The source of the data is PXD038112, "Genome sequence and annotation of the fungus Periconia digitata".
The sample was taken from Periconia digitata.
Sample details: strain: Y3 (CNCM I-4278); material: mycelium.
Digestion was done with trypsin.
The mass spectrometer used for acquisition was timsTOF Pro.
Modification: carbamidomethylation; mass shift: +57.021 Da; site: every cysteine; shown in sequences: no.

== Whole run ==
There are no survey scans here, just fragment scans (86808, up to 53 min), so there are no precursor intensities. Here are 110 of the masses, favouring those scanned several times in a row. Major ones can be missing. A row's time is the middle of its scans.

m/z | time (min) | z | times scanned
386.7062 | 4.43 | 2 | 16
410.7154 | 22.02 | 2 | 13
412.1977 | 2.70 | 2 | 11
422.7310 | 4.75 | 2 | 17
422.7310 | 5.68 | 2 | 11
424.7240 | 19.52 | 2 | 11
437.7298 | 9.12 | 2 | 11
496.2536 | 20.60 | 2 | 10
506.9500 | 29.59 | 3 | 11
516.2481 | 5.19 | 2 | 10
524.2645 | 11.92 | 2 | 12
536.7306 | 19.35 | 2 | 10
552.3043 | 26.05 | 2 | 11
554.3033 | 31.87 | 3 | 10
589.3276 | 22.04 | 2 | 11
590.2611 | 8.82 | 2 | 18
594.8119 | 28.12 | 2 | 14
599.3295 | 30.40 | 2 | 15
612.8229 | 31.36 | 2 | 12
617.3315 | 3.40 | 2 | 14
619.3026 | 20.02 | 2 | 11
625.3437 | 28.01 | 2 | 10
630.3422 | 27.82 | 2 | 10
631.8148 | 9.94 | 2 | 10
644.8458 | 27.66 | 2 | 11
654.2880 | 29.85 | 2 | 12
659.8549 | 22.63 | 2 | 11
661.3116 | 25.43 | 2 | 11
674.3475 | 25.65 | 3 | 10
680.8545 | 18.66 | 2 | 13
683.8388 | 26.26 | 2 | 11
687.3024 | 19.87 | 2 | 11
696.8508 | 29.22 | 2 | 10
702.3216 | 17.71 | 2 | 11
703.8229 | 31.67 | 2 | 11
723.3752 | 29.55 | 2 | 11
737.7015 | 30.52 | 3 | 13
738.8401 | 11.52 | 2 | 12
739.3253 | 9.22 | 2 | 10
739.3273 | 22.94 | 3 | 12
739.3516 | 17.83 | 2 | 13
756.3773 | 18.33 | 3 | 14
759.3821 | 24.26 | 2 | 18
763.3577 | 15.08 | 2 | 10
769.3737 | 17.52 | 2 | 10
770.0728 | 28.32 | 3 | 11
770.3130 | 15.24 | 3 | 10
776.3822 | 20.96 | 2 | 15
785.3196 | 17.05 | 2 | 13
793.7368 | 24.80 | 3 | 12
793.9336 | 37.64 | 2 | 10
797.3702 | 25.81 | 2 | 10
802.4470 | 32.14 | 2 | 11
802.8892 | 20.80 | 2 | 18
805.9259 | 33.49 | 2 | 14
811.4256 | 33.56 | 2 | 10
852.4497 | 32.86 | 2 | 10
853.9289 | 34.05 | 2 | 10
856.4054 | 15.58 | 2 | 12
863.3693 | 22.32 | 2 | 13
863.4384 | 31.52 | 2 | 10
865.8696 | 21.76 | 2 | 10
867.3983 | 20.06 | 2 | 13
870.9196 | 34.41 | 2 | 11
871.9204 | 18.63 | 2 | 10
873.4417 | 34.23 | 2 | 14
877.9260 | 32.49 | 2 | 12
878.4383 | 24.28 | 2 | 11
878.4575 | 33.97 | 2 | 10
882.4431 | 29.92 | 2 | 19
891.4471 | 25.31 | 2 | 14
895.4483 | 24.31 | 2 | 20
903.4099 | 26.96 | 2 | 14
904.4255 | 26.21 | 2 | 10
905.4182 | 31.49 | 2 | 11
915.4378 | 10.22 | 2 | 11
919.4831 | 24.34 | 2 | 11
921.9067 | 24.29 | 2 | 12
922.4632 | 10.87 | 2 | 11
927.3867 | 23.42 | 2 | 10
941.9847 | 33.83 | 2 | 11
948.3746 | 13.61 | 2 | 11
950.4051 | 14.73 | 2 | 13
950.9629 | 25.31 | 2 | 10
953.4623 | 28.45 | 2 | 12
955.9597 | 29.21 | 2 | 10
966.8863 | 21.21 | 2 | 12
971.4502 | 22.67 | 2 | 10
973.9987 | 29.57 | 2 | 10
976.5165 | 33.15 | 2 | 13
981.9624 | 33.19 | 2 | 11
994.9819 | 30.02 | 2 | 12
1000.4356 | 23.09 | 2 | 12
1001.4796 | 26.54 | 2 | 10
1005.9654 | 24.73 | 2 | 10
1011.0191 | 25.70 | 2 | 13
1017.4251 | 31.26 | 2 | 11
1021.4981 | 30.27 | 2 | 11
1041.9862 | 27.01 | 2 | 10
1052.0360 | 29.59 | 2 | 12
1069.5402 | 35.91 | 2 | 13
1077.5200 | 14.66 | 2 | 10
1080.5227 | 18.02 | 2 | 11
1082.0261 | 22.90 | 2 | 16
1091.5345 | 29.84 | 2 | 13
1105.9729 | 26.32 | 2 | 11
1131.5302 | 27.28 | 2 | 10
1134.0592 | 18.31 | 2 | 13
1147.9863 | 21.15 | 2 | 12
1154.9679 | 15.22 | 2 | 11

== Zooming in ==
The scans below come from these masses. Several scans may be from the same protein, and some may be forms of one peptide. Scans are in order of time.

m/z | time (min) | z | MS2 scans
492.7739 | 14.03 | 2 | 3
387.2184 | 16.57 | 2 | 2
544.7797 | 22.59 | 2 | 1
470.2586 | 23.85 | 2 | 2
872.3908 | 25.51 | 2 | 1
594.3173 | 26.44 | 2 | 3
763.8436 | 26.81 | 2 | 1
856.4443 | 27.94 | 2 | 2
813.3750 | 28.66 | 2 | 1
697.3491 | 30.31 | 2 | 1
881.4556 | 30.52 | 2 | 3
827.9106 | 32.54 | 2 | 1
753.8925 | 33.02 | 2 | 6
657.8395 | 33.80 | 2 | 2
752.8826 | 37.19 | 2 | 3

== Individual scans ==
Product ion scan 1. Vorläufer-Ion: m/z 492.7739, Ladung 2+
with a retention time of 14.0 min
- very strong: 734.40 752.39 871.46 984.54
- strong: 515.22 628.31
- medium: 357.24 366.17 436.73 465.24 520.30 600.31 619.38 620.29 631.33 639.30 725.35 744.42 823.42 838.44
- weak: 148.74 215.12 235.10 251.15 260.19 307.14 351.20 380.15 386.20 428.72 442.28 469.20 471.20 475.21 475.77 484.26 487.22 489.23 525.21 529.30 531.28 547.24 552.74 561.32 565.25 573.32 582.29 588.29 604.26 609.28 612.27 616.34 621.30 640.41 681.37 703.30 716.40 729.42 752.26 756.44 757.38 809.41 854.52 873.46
Annotation:
| m/z | ion |
|---|---|
| 260.19 | y(2) +LK |
| 357.24 | y(3) +P |
| 520.30 | y(4) +Y |
| 619.38 | y(5) +V |
| 734.40 | y(6) +D |
| 871.46 | y(7) +H |
| 251.15 | b(2) +IH |
| 366.17 | b(3) +D |
| 465.24 | b(4) +V |
| 628.31 | b(5) +Y |
| 725.35 | b(6) +P |
| 838.44 | b(7) +L |
| 716.40 | y(6)-H2O |
| 484.26 | p-NH3++ |
| 984.54 | p |
| 475.21 | DVYP internal |
| 515.22 | HDVY internal |
Potential peptides:
1. IHDVYPLK [firm, 99%]
Looks chimeric with: YALGTNYGK, 2+, precursor 493.75. Ions: b(2) 235.10, y(5) 582.29, y(6) 639.30, y(7) 752.39, y(8) 823.42

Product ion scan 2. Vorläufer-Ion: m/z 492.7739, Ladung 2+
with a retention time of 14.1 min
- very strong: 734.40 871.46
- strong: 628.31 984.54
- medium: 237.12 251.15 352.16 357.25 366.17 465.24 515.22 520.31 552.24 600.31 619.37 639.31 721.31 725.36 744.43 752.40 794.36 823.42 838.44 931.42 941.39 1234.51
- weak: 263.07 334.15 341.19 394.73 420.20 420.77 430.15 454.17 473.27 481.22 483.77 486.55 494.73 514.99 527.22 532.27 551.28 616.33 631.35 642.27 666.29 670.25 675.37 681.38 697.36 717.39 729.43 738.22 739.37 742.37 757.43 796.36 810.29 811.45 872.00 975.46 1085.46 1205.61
Same precursor as scan 1 and at about the same time. Shared peaks include that scan's b(5), b(6), b(7), y(3), y(4), y(5), y(6) and y(7).
Annotation:
| m/z | ion |
|---|---|
| 357.25 | y(3) +PLK |
| 520.31 | y(4) +Y |
| 619.37 | y(5) +V |
| 734.40 | y(6) +D |
| 871.46 | y(7) +H |
| 251.15 | b(2) +IH |
| 366.17 | b(3) +D |
| 465.24 | b(4) +V |
| 628.31 | b(5) +Y |
| 725.36 | b(6) +P |
| 838.44 | b(7) +L |
| 717.39 | y(6)-NH3 |
| 600.31 | a(5) |
| 697.36 | a(6) |
| 483.77 | p-H2O++ |
| 984.54 | p |
| 352.16 | HDV internal |
| 473.27 | VYPL internal |
| 515.22 | HDVY internal |
Potential peptides:
1. IHDVYPLK [firm, 99%]

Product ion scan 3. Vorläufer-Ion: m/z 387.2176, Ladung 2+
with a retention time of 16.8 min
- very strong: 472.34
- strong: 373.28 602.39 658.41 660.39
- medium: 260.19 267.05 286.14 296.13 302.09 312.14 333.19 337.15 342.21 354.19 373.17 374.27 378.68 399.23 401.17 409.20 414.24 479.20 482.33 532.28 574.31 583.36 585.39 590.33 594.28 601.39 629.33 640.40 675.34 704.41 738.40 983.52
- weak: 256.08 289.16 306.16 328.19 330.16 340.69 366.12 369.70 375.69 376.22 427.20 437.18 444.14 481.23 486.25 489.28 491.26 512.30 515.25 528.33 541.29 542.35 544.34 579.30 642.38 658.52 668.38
Annotation:
| m/z | ion |
|---|---|
| 260.19 | y(2) +IK |
| 373.28 | y(3) +L |
| 472.34 | y(4) +V |
| 601.39 | y(5) +E |
| 658.41 | y(6) +G |
| 302.09 | b(3) +DGE |
| 401.17 | b(4) +V |
| 640.40 | y(6)-H2O |
| 373.17 | a(4) |
| 286.14 | GEV internal |
Potential peptides:
1. DGEVLIK [good, 90%]

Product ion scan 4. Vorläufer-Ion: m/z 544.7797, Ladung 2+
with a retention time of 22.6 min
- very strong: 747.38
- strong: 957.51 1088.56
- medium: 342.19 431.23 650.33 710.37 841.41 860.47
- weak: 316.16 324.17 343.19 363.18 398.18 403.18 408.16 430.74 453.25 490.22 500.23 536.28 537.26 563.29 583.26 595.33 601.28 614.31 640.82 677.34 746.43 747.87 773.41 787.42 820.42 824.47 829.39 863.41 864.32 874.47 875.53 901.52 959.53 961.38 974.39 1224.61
Annotation:
| m/z | ion |
|---|---|
| 363.18 | y(3) +DTK |
| 650.33 | y(6) +SSI |
| 747.38 | y(7) +P |
| 860.47 | y(8) +L |
| 430.74 | y(8)++ |
| 957.51 | y(9) +P |
| 342.19 | b(3) +MPL |
| 841.41 | b(8) |
| 324.17 | b(3)-H2O |
| 1088.56 | p |
| 403.18 | SSID internal |
| 601.28 | PSSIDT internal |
Potential peptides:
1. MPLPSSIDTK [firm, 99%]

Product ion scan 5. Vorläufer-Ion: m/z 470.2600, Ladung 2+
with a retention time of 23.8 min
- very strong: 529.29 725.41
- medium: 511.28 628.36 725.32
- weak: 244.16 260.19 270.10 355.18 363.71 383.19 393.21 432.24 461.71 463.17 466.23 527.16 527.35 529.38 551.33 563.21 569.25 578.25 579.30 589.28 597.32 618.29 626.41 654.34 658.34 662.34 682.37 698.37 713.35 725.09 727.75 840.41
Annotation:
| m/z | ion |
|---|---|
| 529.29 | y(5) |
| 628.36 | y(6) +V |
| 725.41 | y(7) +P |
| 511.28 | y(5)-H2O |
| 393.21 | b(4)-H2O |
| 383.19 | PGDL internal |
| 466.23 | PVPGD internal |
Potential peptides:
1. DVPVPGDLK [fair, 80%]
2. something else [speculative, 20%]

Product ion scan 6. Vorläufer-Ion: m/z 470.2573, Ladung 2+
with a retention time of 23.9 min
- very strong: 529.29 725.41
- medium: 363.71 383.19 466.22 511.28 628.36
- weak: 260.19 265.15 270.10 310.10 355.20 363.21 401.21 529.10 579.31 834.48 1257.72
Annotation:
| m/z | ion |
|---|---|
| 260.19 | y(2) +LK |
| 529.29 | y(5) +PGD |
| 265.15 | y(5)++ |
| 628.36 | y(6) +V |
| 725.41 | y(7) +P |
| 363.21 | y(7)++ |
| 511.28 | y(5)-H2O |
| 383.19 | PGDL internal |
| 466.22 | PVPGD internal |
| 579.31 | PVPGDL internal |
Potential peptides:
1. DVPVPGDLK [firm, 99%]

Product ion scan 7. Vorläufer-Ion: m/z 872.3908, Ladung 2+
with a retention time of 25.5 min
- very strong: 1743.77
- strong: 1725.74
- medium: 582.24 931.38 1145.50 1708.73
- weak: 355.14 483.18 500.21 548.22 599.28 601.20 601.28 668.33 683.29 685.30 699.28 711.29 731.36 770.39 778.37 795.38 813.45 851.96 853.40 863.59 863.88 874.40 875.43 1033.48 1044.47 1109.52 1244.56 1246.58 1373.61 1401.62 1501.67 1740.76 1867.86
Annotation:
| m/z | ion |
|---|---|
| 548.22 | y(4) |
| 711.29 | y(5) +Y |
| 931.38 | y(7) +GY |
| 1044.47 | y(8) +L |
| 1145.50 | y(9) +T |
| 1244.56 | y(10) +V |
| 1373.61 | y(11) +E |
| 1501.67 | y(13) +GA |
| 500.21 | b(5) |
| 599.28 | b(6) +V |
| 1033.48 | b(10) |
| 483.18 | b(5)-NH3 |
| 582.24 | b(6)-NH3 |
| 683.29 | b(7)-NH3 |
| 853.40 | b(9)-NH3 |
| 863.88 | p-NH3++ |
| 1743.77 | p |
Potential peptides:
1. QNGAEVTLGYYEEDR [firm, 99%]

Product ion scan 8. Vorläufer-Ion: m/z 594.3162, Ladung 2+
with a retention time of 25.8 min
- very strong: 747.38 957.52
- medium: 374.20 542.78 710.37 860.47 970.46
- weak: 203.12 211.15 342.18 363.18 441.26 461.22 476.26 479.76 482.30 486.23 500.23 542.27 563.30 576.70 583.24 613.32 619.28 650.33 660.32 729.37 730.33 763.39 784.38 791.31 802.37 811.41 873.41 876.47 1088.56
Relative to scan 4, this peptide measures about 99.07 Da heavier. Shared peaks include that scan's y(6), y(7), y(8) and y(9). Shifted by that mass: that scan's b(3) to 441.26 (b(4) here).
Annotation:
| m/z | ion |
|---|---|
| 476.26 | y(4) |
| 563.30 | y(5) +S |
| 650.33 | y(6) +S |
| 747.38 | y(7) +P |
| 374.20 | y(7)++ |
| 860.47 | y(8) +L |
| 957.52 | y(9) +P |
| 1088.56 | y(10) +M |
| 441.26 | b(4) |
| 729.37 | y(7)-H2O |
| 203.12 | a(2) |
| 342.18 | MPL internal |
| 500.23 | PSSID internal |
Potential peptides:
1. VMPLPSSIDTK [firm, 99%]

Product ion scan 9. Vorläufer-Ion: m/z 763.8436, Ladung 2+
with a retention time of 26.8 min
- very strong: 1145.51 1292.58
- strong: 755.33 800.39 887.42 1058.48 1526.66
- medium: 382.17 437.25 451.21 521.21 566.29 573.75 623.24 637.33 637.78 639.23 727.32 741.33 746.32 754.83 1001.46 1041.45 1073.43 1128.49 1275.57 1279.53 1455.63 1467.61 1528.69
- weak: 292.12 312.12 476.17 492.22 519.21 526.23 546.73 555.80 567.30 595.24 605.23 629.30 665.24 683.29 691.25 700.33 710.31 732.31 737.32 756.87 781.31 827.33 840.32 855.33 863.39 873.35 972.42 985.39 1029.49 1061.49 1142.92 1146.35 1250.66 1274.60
Annotation:
| m/z | ion |
|---|---|
| 437.25 | y(3) +YVR |
| 566.29 | y(4) +E |
| 637.33 | y(5) +A |
| 800.39 | y(6) +Y |
| 887.42 | y(7) +S |
| 1001.46 | y(8) +N |
| 1058.48 | y(9) +G |
| 1145.51 | y(10) +S |
| 1292.58 | y(11) +F |
| 1455.63 | y(12) +Y |
| 382.17 | b(3) +AYF |
| 526.23 | b(5) +SG |
| 492.22 | y(8)-H2O++ |
| 1041.45 | y(9)-NH3 |
| 1128.49 | y(10)-NH3 |
| 1275.57 | y(11)-NH3 |
| 637.78 | y(11)-H2O++ |
| 623.24 | b(6)-NH3 |
| 1073.43 | b(10)-NH3 |
| 754.83 | p-H2O++ |
| 755.33 | p-NH3++ |
Potential peptides:
1. AYFSGNSYAEYVR [firm, 99%]

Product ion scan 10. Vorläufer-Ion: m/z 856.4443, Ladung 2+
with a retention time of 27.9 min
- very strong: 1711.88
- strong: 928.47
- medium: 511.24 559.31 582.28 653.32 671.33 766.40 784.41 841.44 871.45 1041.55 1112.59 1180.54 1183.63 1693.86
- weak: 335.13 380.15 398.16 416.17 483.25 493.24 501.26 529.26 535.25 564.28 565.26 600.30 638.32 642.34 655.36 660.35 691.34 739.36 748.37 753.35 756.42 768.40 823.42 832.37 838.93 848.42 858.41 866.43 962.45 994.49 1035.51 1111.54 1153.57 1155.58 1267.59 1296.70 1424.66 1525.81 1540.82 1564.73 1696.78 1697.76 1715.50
Annotation:
| m/z | ion |
|---|---|
| 559.31 | y(5) |
| 660.35 | y(6) +T |
| 871.45 | y(8) +PN |
| 928.47 | y(9) +G |
| 1041.55 | y(10) +L |
| 1112.59 | y(11) +A |
| 1183.63 | y(12) +A |
| 1296.70 | y(13) +I |
| 1525.81 | y(16) +AGT |
| 416.17 | b(5) |
| 529.26 | b(6) +I |
| 600.30 | b(7) +A |
| 671.33 | b(8) +A |
| 784.41 | b(9) +L |
| 841.44 | b(10) +G |
| 1153.57 | b(13) +PNT |
| 642.34 | y(6)-H2O |
| 398.16 | b(5)-H2O |
| 511.24 | b(6)-H2O |
| 582.28 | b(7)-H2O |
| 653.32 | b(8)-H2O |
| 766.40 | b(9)-H2O |
| 823.42 | b(10)-H2O |
| 1035.51 | b(12)-NH3 |
| 756.42 | a(9) |
| 1711.88 | p |
Potential peptides:
1. EGAGTIAALGPNTPSDLK [firm, 99%]

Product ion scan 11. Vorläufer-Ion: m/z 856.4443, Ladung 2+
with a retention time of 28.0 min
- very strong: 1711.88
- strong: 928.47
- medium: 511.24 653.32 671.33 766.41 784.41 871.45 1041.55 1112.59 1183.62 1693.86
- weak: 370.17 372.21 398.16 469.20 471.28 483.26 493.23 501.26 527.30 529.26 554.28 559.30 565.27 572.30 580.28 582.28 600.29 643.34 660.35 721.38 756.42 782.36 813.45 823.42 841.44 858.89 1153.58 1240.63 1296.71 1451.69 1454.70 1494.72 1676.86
Same precursor as scan 10 and at about the same time. The peaks in common include scan 10's y(5), y(6), y(8), y(9), y(10), y(11), y(12) and y(13).
Annotation:
| m/z | ion |
|---|---|
| 559.30 | y(5) |
| 660.35 | y(6) +T |
| 871.45 | y(8) +PN |
| 928.47 | y(9) +G |
| 1041.55 | y(10) +L |
| 1112.59 | y(11) +A |
| 1183.62 | y(12) +A |
| 1296.71 | y(13) +I |
| 529.26 | b(6) |
| 600.29 | b(7) +A |
| 671.33 | b(8) +A |
| 784.41 | b(9) +L |
| 841.44 | b(10) +G |
| 1153.58 | b(13) +PNT |
| 398.16 | b(5)-H2O |
| 511.24 | b(6)-H2O |
| 582.28 | b(7)-H2O |
| 653.32 | b(8)-H2O |
| 766.41 | b(9)-H2O |
| 823.42 | b(10)-H2O |
| 501.26 | a(6) |
| 572.30 | a(7) |
| 643.34 | a(8) |
| 756.42 | a(9) |
| 1711.88 | p |
| 370.17 | GPNT internal |
Potential peptides:
1. EGAGTIAALGPNTPSDLK [good, 90%]

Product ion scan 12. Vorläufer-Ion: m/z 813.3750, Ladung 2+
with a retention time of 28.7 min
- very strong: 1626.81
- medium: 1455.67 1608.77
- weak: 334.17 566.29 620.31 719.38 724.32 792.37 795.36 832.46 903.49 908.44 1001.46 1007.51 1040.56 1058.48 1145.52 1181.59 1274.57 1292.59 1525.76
Against scan 9, this peptide measures about 99.06 Da heavier. The peaks in common include that scan's y(4), y(8), y(9), y(10) and y(11).
Annotation:
| m/z | ion |
|---|---|
| 566.29 | y(4) |
| 1001.46 | y(8) |
| 1058.48 | y(9) +G |
| 1145.52 | y(10) +S |
| 1292.59 | y(11) +F |
| 1455.67 | y(12) +Y |
| 334.17 | b(3) +VAY |
| 620.31 | y(5)-NH3 |
| 1274.57 | y(11)-H2O |
Potential peptides:
1. VAYFSGNSYAEYVR [good, 90%]

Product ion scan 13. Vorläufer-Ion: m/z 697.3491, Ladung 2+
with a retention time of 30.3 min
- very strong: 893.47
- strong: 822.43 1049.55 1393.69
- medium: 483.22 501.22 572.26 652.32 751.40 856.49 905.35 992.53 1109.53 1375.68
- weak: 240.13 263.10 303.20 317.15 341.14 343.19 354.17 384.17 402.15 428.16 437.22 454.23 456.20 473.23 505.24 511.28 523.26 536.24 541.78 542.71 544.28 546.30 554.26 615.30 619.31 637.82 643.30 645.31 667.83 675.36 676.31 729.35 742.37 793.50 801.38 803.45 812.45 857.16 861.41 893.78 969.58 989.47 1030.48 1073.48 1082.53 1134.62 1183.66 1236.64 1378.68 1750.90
Annotation:
| m/z | ion |
|---|---|
| 303.20 | y(3) +VGK |
| 652.32 | y(6) +FDS |
| 751.40 | y(7) +V |
| 822.43 | y(8) +A |
| 893.47 | y(9) +A |
| 992.53 | y(10) +V |
| 1049.55 | y(11) +G |
| 402.15 | b(5) |
| 501.22 | b(6) +V |
| 572.26 | b(7) +A |
| 643.30 | b(8) +A |
| 742.37 | b(9) +V |
| 637.82 | y(14)-H2O++ |
| 483.22 | b(6)-H2O |
| 554.26 | b(7)-H2O |
| 1073.48 | b(12)-H2O |
| 473.23 | a(6) |
| 615.30 | a(8) |
| 1393.69 | p |
| 263.10 | FD internal |
Potential peptides:
1. TGGEGVAAVFDSVGK [firm, 99%]

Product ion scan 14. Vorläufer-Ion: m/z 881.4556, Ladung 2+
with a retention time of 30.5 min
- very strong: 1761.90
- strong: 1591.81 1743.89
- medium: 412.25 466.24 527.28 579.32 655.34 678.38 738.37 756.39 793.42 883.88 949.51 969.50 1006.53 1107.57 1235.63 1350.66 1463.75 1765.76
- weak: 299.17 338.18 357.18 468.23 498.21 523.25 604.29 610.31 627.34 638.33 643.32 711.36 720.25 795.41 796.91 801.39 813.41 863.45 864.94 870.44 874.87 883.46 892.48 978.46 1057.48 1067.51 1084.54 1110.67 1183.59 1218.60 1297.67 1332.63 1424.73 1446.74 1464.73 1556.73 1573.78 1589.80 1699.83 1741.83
Annotation:
| m/z | ion |
|---|---|
| 338.18 | y(2) +YR |
| 466.24 | y(3) +Q |
| 579.32 | y(4) +L |
| 678.38 | y(5) +V |
| 793.42 | y(6) +D |
| 892.48 | y(7) +V |
| 949.51 | y(8) +G |
| 1006.53 | y(9) +G |
| 1107.57 | y(10) +T |
| 1235.63 | y(11) +Q |
| 1350.66 | y(12) +D |
| 1463.75 | y(13) +I |
| 1591.81 | y(14) +Q |
| 299.17 | b(3) +AVQ |
| 412.25 | b(4) +I |
| 527.28 | b(5) +D |
| 655.34 | b(6) +Q |
| 756.39 | b(7) +T |
| 813.41 | b(8) +G |
| 870.44 | b(9) +G |
| 969.50 | b(10) +V |
| 1084.54 | b(11) +D |
| 1183.59 | b(12) +V |
| 1424.73 | b(14) +LQ |
| 1218.60 | y(11)-NH3 |
| 1332.63 | y(12)-H2O |
| 1446.74 | y(13)-NH3 |
| 1573.78 | y(14)-H2O |
| 638.33 | b(6)-NH3 |
| 738.37 | b(7)-H2O |
| 795.41 | b(8)-H2O |
| 1067.51 | b(11)-NH3 |
| 627.34 | a(6) |
| 1761.90 | p |
Potential peptides:
1. AVQIDQTGGVDVLQYR [firm, 99%]

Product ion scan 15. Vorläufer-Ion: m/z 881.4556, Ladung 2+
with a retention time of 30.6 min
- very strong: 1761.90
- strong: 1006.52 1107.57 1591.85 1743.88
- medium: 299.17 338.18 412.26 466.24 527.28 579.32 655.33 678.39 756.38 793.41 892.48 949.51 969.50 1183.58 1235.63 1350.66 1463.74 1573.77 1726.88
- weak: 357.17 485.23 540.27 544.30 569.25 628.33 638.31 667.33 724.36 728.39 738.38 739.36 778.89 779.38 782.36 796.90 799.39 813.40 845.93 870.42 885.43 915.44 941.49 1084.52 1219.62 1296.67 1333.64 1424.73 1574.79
Same precursor as scan 14 and at about the same time. The peaks in common include scan 14's y(6), y(7), y(8), y(9), y(10), y(11), y(12) and y(13).
Annotation:
| m/z | ion |
|---|---|
| 338.18 | y(2) +YR |
| 466.24 | y(3) +Q |
| 579.32 | y(4) +L |
| 678.39 | y(5) +V |
| 793.41 | y(6) +D |
| 892.48 | y(7) +V |
| 949.51 | y(8) +G |
| 1006.52 | y(9) +G |
| 1107.57 | y(10) +T |
| 1235.63 | y(11) +Q |
| 1350.66 | y(12) +D |
| 1463.74 | y(13) +I |
| 845.93 | y(15)++ +VQ |
| 299.17 | b(3) +AVQ |
| 412.26 | b(4) +I |
| 527.28 | b(5) +D |
| 655.33 | b(6) +Q |
| 756.38 | b(7) +T |
| 813.40 | b(8) +G |
| 870.42 | b(9) +G |
| 969.50 | b(10) +V |
| 1084.52 | b(11) +D |
| 1183.58 | b(12) +V |
| 1296.67 | b(13) +L |
| 1424.73 | b(14) +Q |
| 1333.64 | y(12)-NH3 |
| 667.33 | y(12)-NH3++ |
| 1573.77 | y(14)-H2O |
| 1574.79 | y(14)-NH3 |
| 638.31 | b(6)-NH3 |
| 738.38 | b(7)-H2O |
| 739.36 | b(7)-NH3 |
| 728.39 | a(7) |
| 1761.90 | p |
| 357.17 | QID internal |
| 485.23 | QIDQ internal |
Potential peptides:
1. AVQIDQTGGVDVLQYR [firm, 99%]

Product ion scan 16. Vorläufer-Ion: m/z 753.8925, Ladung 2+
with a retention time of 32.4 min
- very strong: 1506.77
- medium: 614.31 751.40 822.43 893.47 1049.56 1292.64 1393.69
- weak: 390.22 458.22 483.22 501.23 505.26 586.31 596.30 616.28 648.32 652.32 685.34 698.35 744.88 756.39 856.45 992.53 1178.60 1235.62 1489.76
Against scan 13, the neutral mass is about 113.09 Da heavier. Recurring here: scan 13's y(6), y(7), y(8), y(9), y(10) and y(11). Moved by the same mass: that scan's b(6) to 614.31 (b(7) here), b(7) to 685.34 (b(8) here), b(8) to 756.39 (b(9) here).
Annotation:
| m/z | ion |
|---|---|
| 505.26 | y(5) |
| 652.32 | y(6) +F |
| 751.40 | y(7) +V |
| 822.43 | y(8) +A |
| 893.47 | y(9) +A |
| 992.53 | y(10) +V |
| 1049.56 | y(11) +G |
| 1178.60 | y(12) +E |
| 1235.62 | y(13) +G |
| 1292.64 | y(14) +G |
| 1393.69 | y(15) +T |
| 458.22 | b(5) |
| 614.31 | b(7) +GV |
| 685.34 | b(8) +A |
| 756.39 | b(9) +A |
| 596.30 | b(7)-H2O |
| 744.88 | p-H2O++ |
| 1506.77 | p |
Potential peptides:
1. ITGGEGVAAVFDSVGK [firm, 99%]

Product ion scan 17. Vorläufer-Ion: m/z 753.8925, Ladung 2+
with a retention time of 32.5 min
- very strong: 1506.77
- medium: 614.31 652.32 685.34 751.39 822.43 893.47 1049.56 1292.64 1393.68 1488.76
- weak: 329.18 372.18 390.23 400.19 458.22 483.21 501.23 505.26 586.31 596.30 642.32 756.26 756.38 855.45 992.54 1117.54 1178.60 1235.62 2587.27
Same precursor as scan 16 and at about the same time. Shared peaks include that scan's y(8), y(9), y(10), y(11), y(12), y(13), y(14) and y(15).
Annotation:
| m/z | ion |
|---|---|
| 390.23 | y(4) |
| 505.26 | y(5) +D |
| 652.32 | y(6) +F |
| 751.39 | y(7) +V |
| 822.43 | y(8) +A |
| 893.47 | y(9) +A |
| 992.54 | y(10) +V |
| 1049.56 | y(11) +G |
| 1178.60 | y(12) +E |
| 1235.62 | y(13) +G |
| 1292.64 | y(14) +G |
| 1393.68 | y(15) +T |
| 329.18 | b(4) |
| 458.22 | b(5) +E |
| 614.31 | b(7) +GV |
| 685.34 | b(8) +A |
| 756.38 | b(9) +A |
| 855.45 | b(10) +V |
| 1117.54 | b(12) +FD |
| 596.30 | b(7)-H2O |
| 1506.77 | p |
Potential peptides:
1. ITGGEGVAAVFDSVGK [firm, 99%]

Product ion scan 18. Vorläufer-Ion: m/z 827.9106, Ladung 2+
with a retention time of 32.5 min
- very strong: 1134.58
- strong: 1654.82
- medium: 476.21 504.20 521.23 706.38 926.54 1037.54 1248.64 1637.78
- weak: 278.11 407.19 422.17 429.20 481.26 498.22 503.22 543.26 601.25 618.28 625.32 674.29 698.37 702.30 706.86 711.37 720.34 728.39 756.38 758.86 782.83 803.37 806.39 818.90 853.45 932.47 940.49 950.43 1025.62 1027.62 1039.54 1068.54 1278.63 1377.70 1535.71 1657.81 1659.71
Annotation:
| m/z | ion |
|---|---|
| 706.38 | y(6) |
| 853.45 | y(7) +F |
| 940.49 | y(8) +S |
| 1037.54 | y(9) +P |
| 1134.58 | y(10) +P |
| 1248.64 | y(11) +N |
| 407.19 | b(4) |
| 521.23 | b(5) +N |
| 618.28 | b(6) +P |
| 503.22 | b(5)-H2O |
| 504.20 | b(5)-NH3 |
| 601.25 | b(6)-NH3 |
| 818.90 | p-H2O++ |
Potential peptides:
1. SGVYNPPSFPYTLGR [good, 90%]

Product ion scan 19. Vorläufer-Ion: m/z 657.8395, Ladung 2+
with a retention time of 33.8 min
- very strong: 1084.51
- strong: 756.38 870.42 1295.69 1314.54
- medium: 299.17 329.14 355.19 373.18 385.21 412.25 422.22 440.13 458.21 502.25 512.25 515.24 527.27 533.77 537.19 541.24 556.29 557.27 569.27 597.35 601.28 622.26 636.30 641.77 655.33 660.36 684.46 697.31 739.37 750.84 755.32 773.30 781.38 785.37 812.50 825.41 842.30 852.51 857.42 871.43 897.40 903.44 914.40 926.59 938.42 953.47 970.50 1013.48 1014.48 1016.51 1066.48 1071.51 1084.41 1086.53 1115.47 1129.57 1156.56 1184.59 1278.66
Against scan 14, the neutral mass is about 447.23 Da lighter. Shared peaks include that scan's b(3), b(4), b(5), b(6), b(7) and b(11). Moved by the same mass: that scan's y(12) to 903.44 (y(9) here), y(13) to 1016.51 (y(10) here).
Annotation:
| m/z | ion |
|---|---|
| 660.36 | y(7) |
| 903.44 | y(9) +DQ |
| 1016.51 | y(10) +I |
| 299.17 | b(3) +AVQ |
| 412.25 | b(4) +I |
| 527.27 | b(5) +D |
| 655.33 | b(6) +Q |
| 756.38 | b(7) +T |
| 870.42 | b(9) +GG |
| 1084.51 | b(11) +VD |
| 739.37 | b(7)-NH3 |
| 329.14 | GGVD internal |
Potential peptides:
1. AVQIDQTGGVDVL [firm, 99%]

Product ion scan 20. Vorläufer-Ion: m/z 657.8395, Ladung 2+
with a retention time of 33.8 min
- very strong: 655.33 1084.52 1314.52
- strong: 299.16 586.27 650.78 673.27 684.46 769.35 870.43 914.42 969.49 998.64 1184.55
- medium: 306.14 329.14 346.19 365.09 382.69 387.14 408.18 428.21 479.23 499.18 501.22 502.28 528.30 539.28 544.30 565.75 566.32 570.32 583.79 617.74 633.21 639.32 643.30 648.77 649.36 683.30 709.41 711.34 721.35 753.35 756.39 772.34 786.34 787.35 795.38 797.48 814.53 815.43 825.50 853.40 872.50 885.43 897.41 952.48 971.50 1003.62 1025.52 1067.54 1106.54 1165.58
Same precursor as scan 19 and at about the same time. Recurring here: scan 19's b(6), b(7), b(9) and b(11).
Annotation:
| m/z | ion |
|---|---|
| 346.19 | y(3) +DVL |
| 502.28 | y(5) +GV |
| 655.33 | b(6) |
| 756.39 | b(7) +T |
| 870.43 | b(9) +GG |
| 969.49 | b(10) +V |
| 1084.52 | b(11) +D |
| 885.43 | y(9)-H2O |
| 795.38 | b(8)-H2O |
| 853.40 | b(9)-NH3 |
| 952.48 | b(10)-NH3 |
| 1165.58 | b(12)-H2O |
Potential peptides:
1. AVQIDQTGGVDVL [firm, 99%]

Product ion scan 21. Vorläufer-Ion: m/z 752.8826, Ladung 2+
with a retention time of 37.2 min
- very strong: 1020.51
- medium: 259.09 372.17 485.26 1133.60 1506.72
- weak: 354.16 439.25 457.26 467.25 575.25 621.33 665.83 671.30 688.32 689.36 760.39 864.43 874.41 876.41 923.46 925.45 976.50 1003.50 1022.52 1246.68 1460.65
Annotation:
| m/z | ion |
|---|---|
| 689.36 | y(5) |
| 760.39 | y(6) +A |
| 923.46 | y(7) +Y |
| 1020.51 | y(8) +P |
| 1133.60 | y(9) +L |
| 1246.68 | y(10) +L |
| 259.09 | b(2) +EE |
| 372.17 | b(3) +L |
| 485.26 | b(4) +L |
| 1003.50 | y(8)-NH3 |
| 354.16 | b(3)-H2O |
| 467.25 | b(4)-H2O |
| 457.26 | a(4) |
| 688.32 | PYANEL internal |
Potential peptides:
1. EELLPYANELWK [firm, 99%]

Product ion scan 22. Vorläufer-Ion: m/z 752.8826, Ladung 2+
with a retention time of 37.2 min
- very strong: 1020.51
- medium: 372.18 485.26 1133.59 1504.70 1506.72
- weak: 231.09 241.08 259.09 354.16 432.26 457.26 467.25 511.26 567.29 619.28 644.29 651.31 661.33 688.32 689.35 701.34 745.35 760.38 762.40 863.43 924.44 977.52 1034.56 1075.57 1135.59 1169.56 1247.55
The same precursor as scan 21 and at about the same time. Recurring here: scan 21's b(2), b(3), b(4), y(5), y(6), y(8) and y(9).
Annotation:
| m/z | ion |
|---|---|
| 689.35 | y(5) |
| 760.38 | y(6) +A |
| 1020.51 | y(8) +PY |
| 1133.59 | y(9) +L |
| 259.09 | b(2) +EE |
| 372.18 | b(3) +L |
| 485.26 | b(4) +L |
| 241.08 | b(2)-H2O |
| 354.16 | b(3)-H2O |
| 467.25 | b(4)-H2O |
| 457.26 | a(4) |
| 688.32 | PYANEL internal |
Potential peptides:
1. EELLPYANELWK [good, 90%]

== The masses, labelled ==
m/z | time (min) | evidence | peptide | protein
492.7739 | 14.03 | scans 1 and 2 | IHDVYPLK | Probable quinone oxidoreductase (A0A9W4U4Y0)
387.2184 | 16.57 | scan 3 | DGEVLIK | Probable quinone oxidoreductase (A0A9W4U4Y0)
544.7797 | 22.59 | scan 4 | MPLPSSIDTK | Probable quinone oxidoreductase (A0A9W4U4Y0)
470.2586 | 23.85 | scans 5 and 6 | DVPVPGDLK | Probable quinone oxidoreductase (A0A9W4U4Y0)
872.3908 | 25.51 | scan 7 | QNGAEVTLGYYEEDR | Probable quinone oxidoreductase (A0A9W4U4Y0)
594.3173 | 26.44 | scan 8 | VMPLPSSIDTK | Probable quinone oxidoreductase (A0A9W4U4Y0)
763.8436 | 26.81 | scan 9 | AYFSGNSYAEYVR | Probable quinone oxidoreductase (A0A9W4U4Y0)
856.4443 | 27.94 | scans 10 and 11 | EGAGTIAALGPNTPSDLK | Probable quinone oxidoreductase (A0A9W4U4Y0)
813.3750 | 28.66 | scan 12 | VAYFSGNSYAEYVR | Probable quinone oxidoreductase (A0A9W4U4Y0)
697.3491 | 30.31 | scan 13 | TGGEGVAAVFDSVGK | Probable quinone oxidoreductase (A0A9W4U4Y0)
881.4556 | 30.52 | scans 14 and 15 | AVQIDQTGGVDVLQYR | Probable quinone oxidoreductase (A0A9W4U4Y0)
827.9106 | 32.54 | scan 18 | SGVYNPPSFPYTLGR | Probable quinone oxidoreductase (A0A9W4U4Y0)
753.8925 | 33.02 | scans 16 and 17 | ITGGEGVAAVFDSVGK | Probable quinone oxidoreductase (A0A9W4U4Y0)
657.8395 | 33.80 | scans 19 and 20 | AVQIDQTGGVDVL | Probable quinone oxidoreductase (A0A9W4U4Y0)
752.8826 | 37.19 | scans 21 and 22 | EELLPYANELWK | Probable quinone oxidoreductase (A0A9W4U4Y0)

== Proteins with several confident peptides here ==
- Scans 1, 2, 3, 4, 6, 7, 8, 9, 10, 11, 12, 13, 14, 15, 16, 17, 18, 19, 20, 21 and 22: 15 peptides of Probable quinone oxidoreductase (PDIGIT_LOCUS1928, A0A9W4U4Y0). These scans cover residues 77-108, 123-155, 160-173, 179-189, 256-270, 280-295, 349-360 and 371-378 of its 400 residues. Scan 5 may belong here too.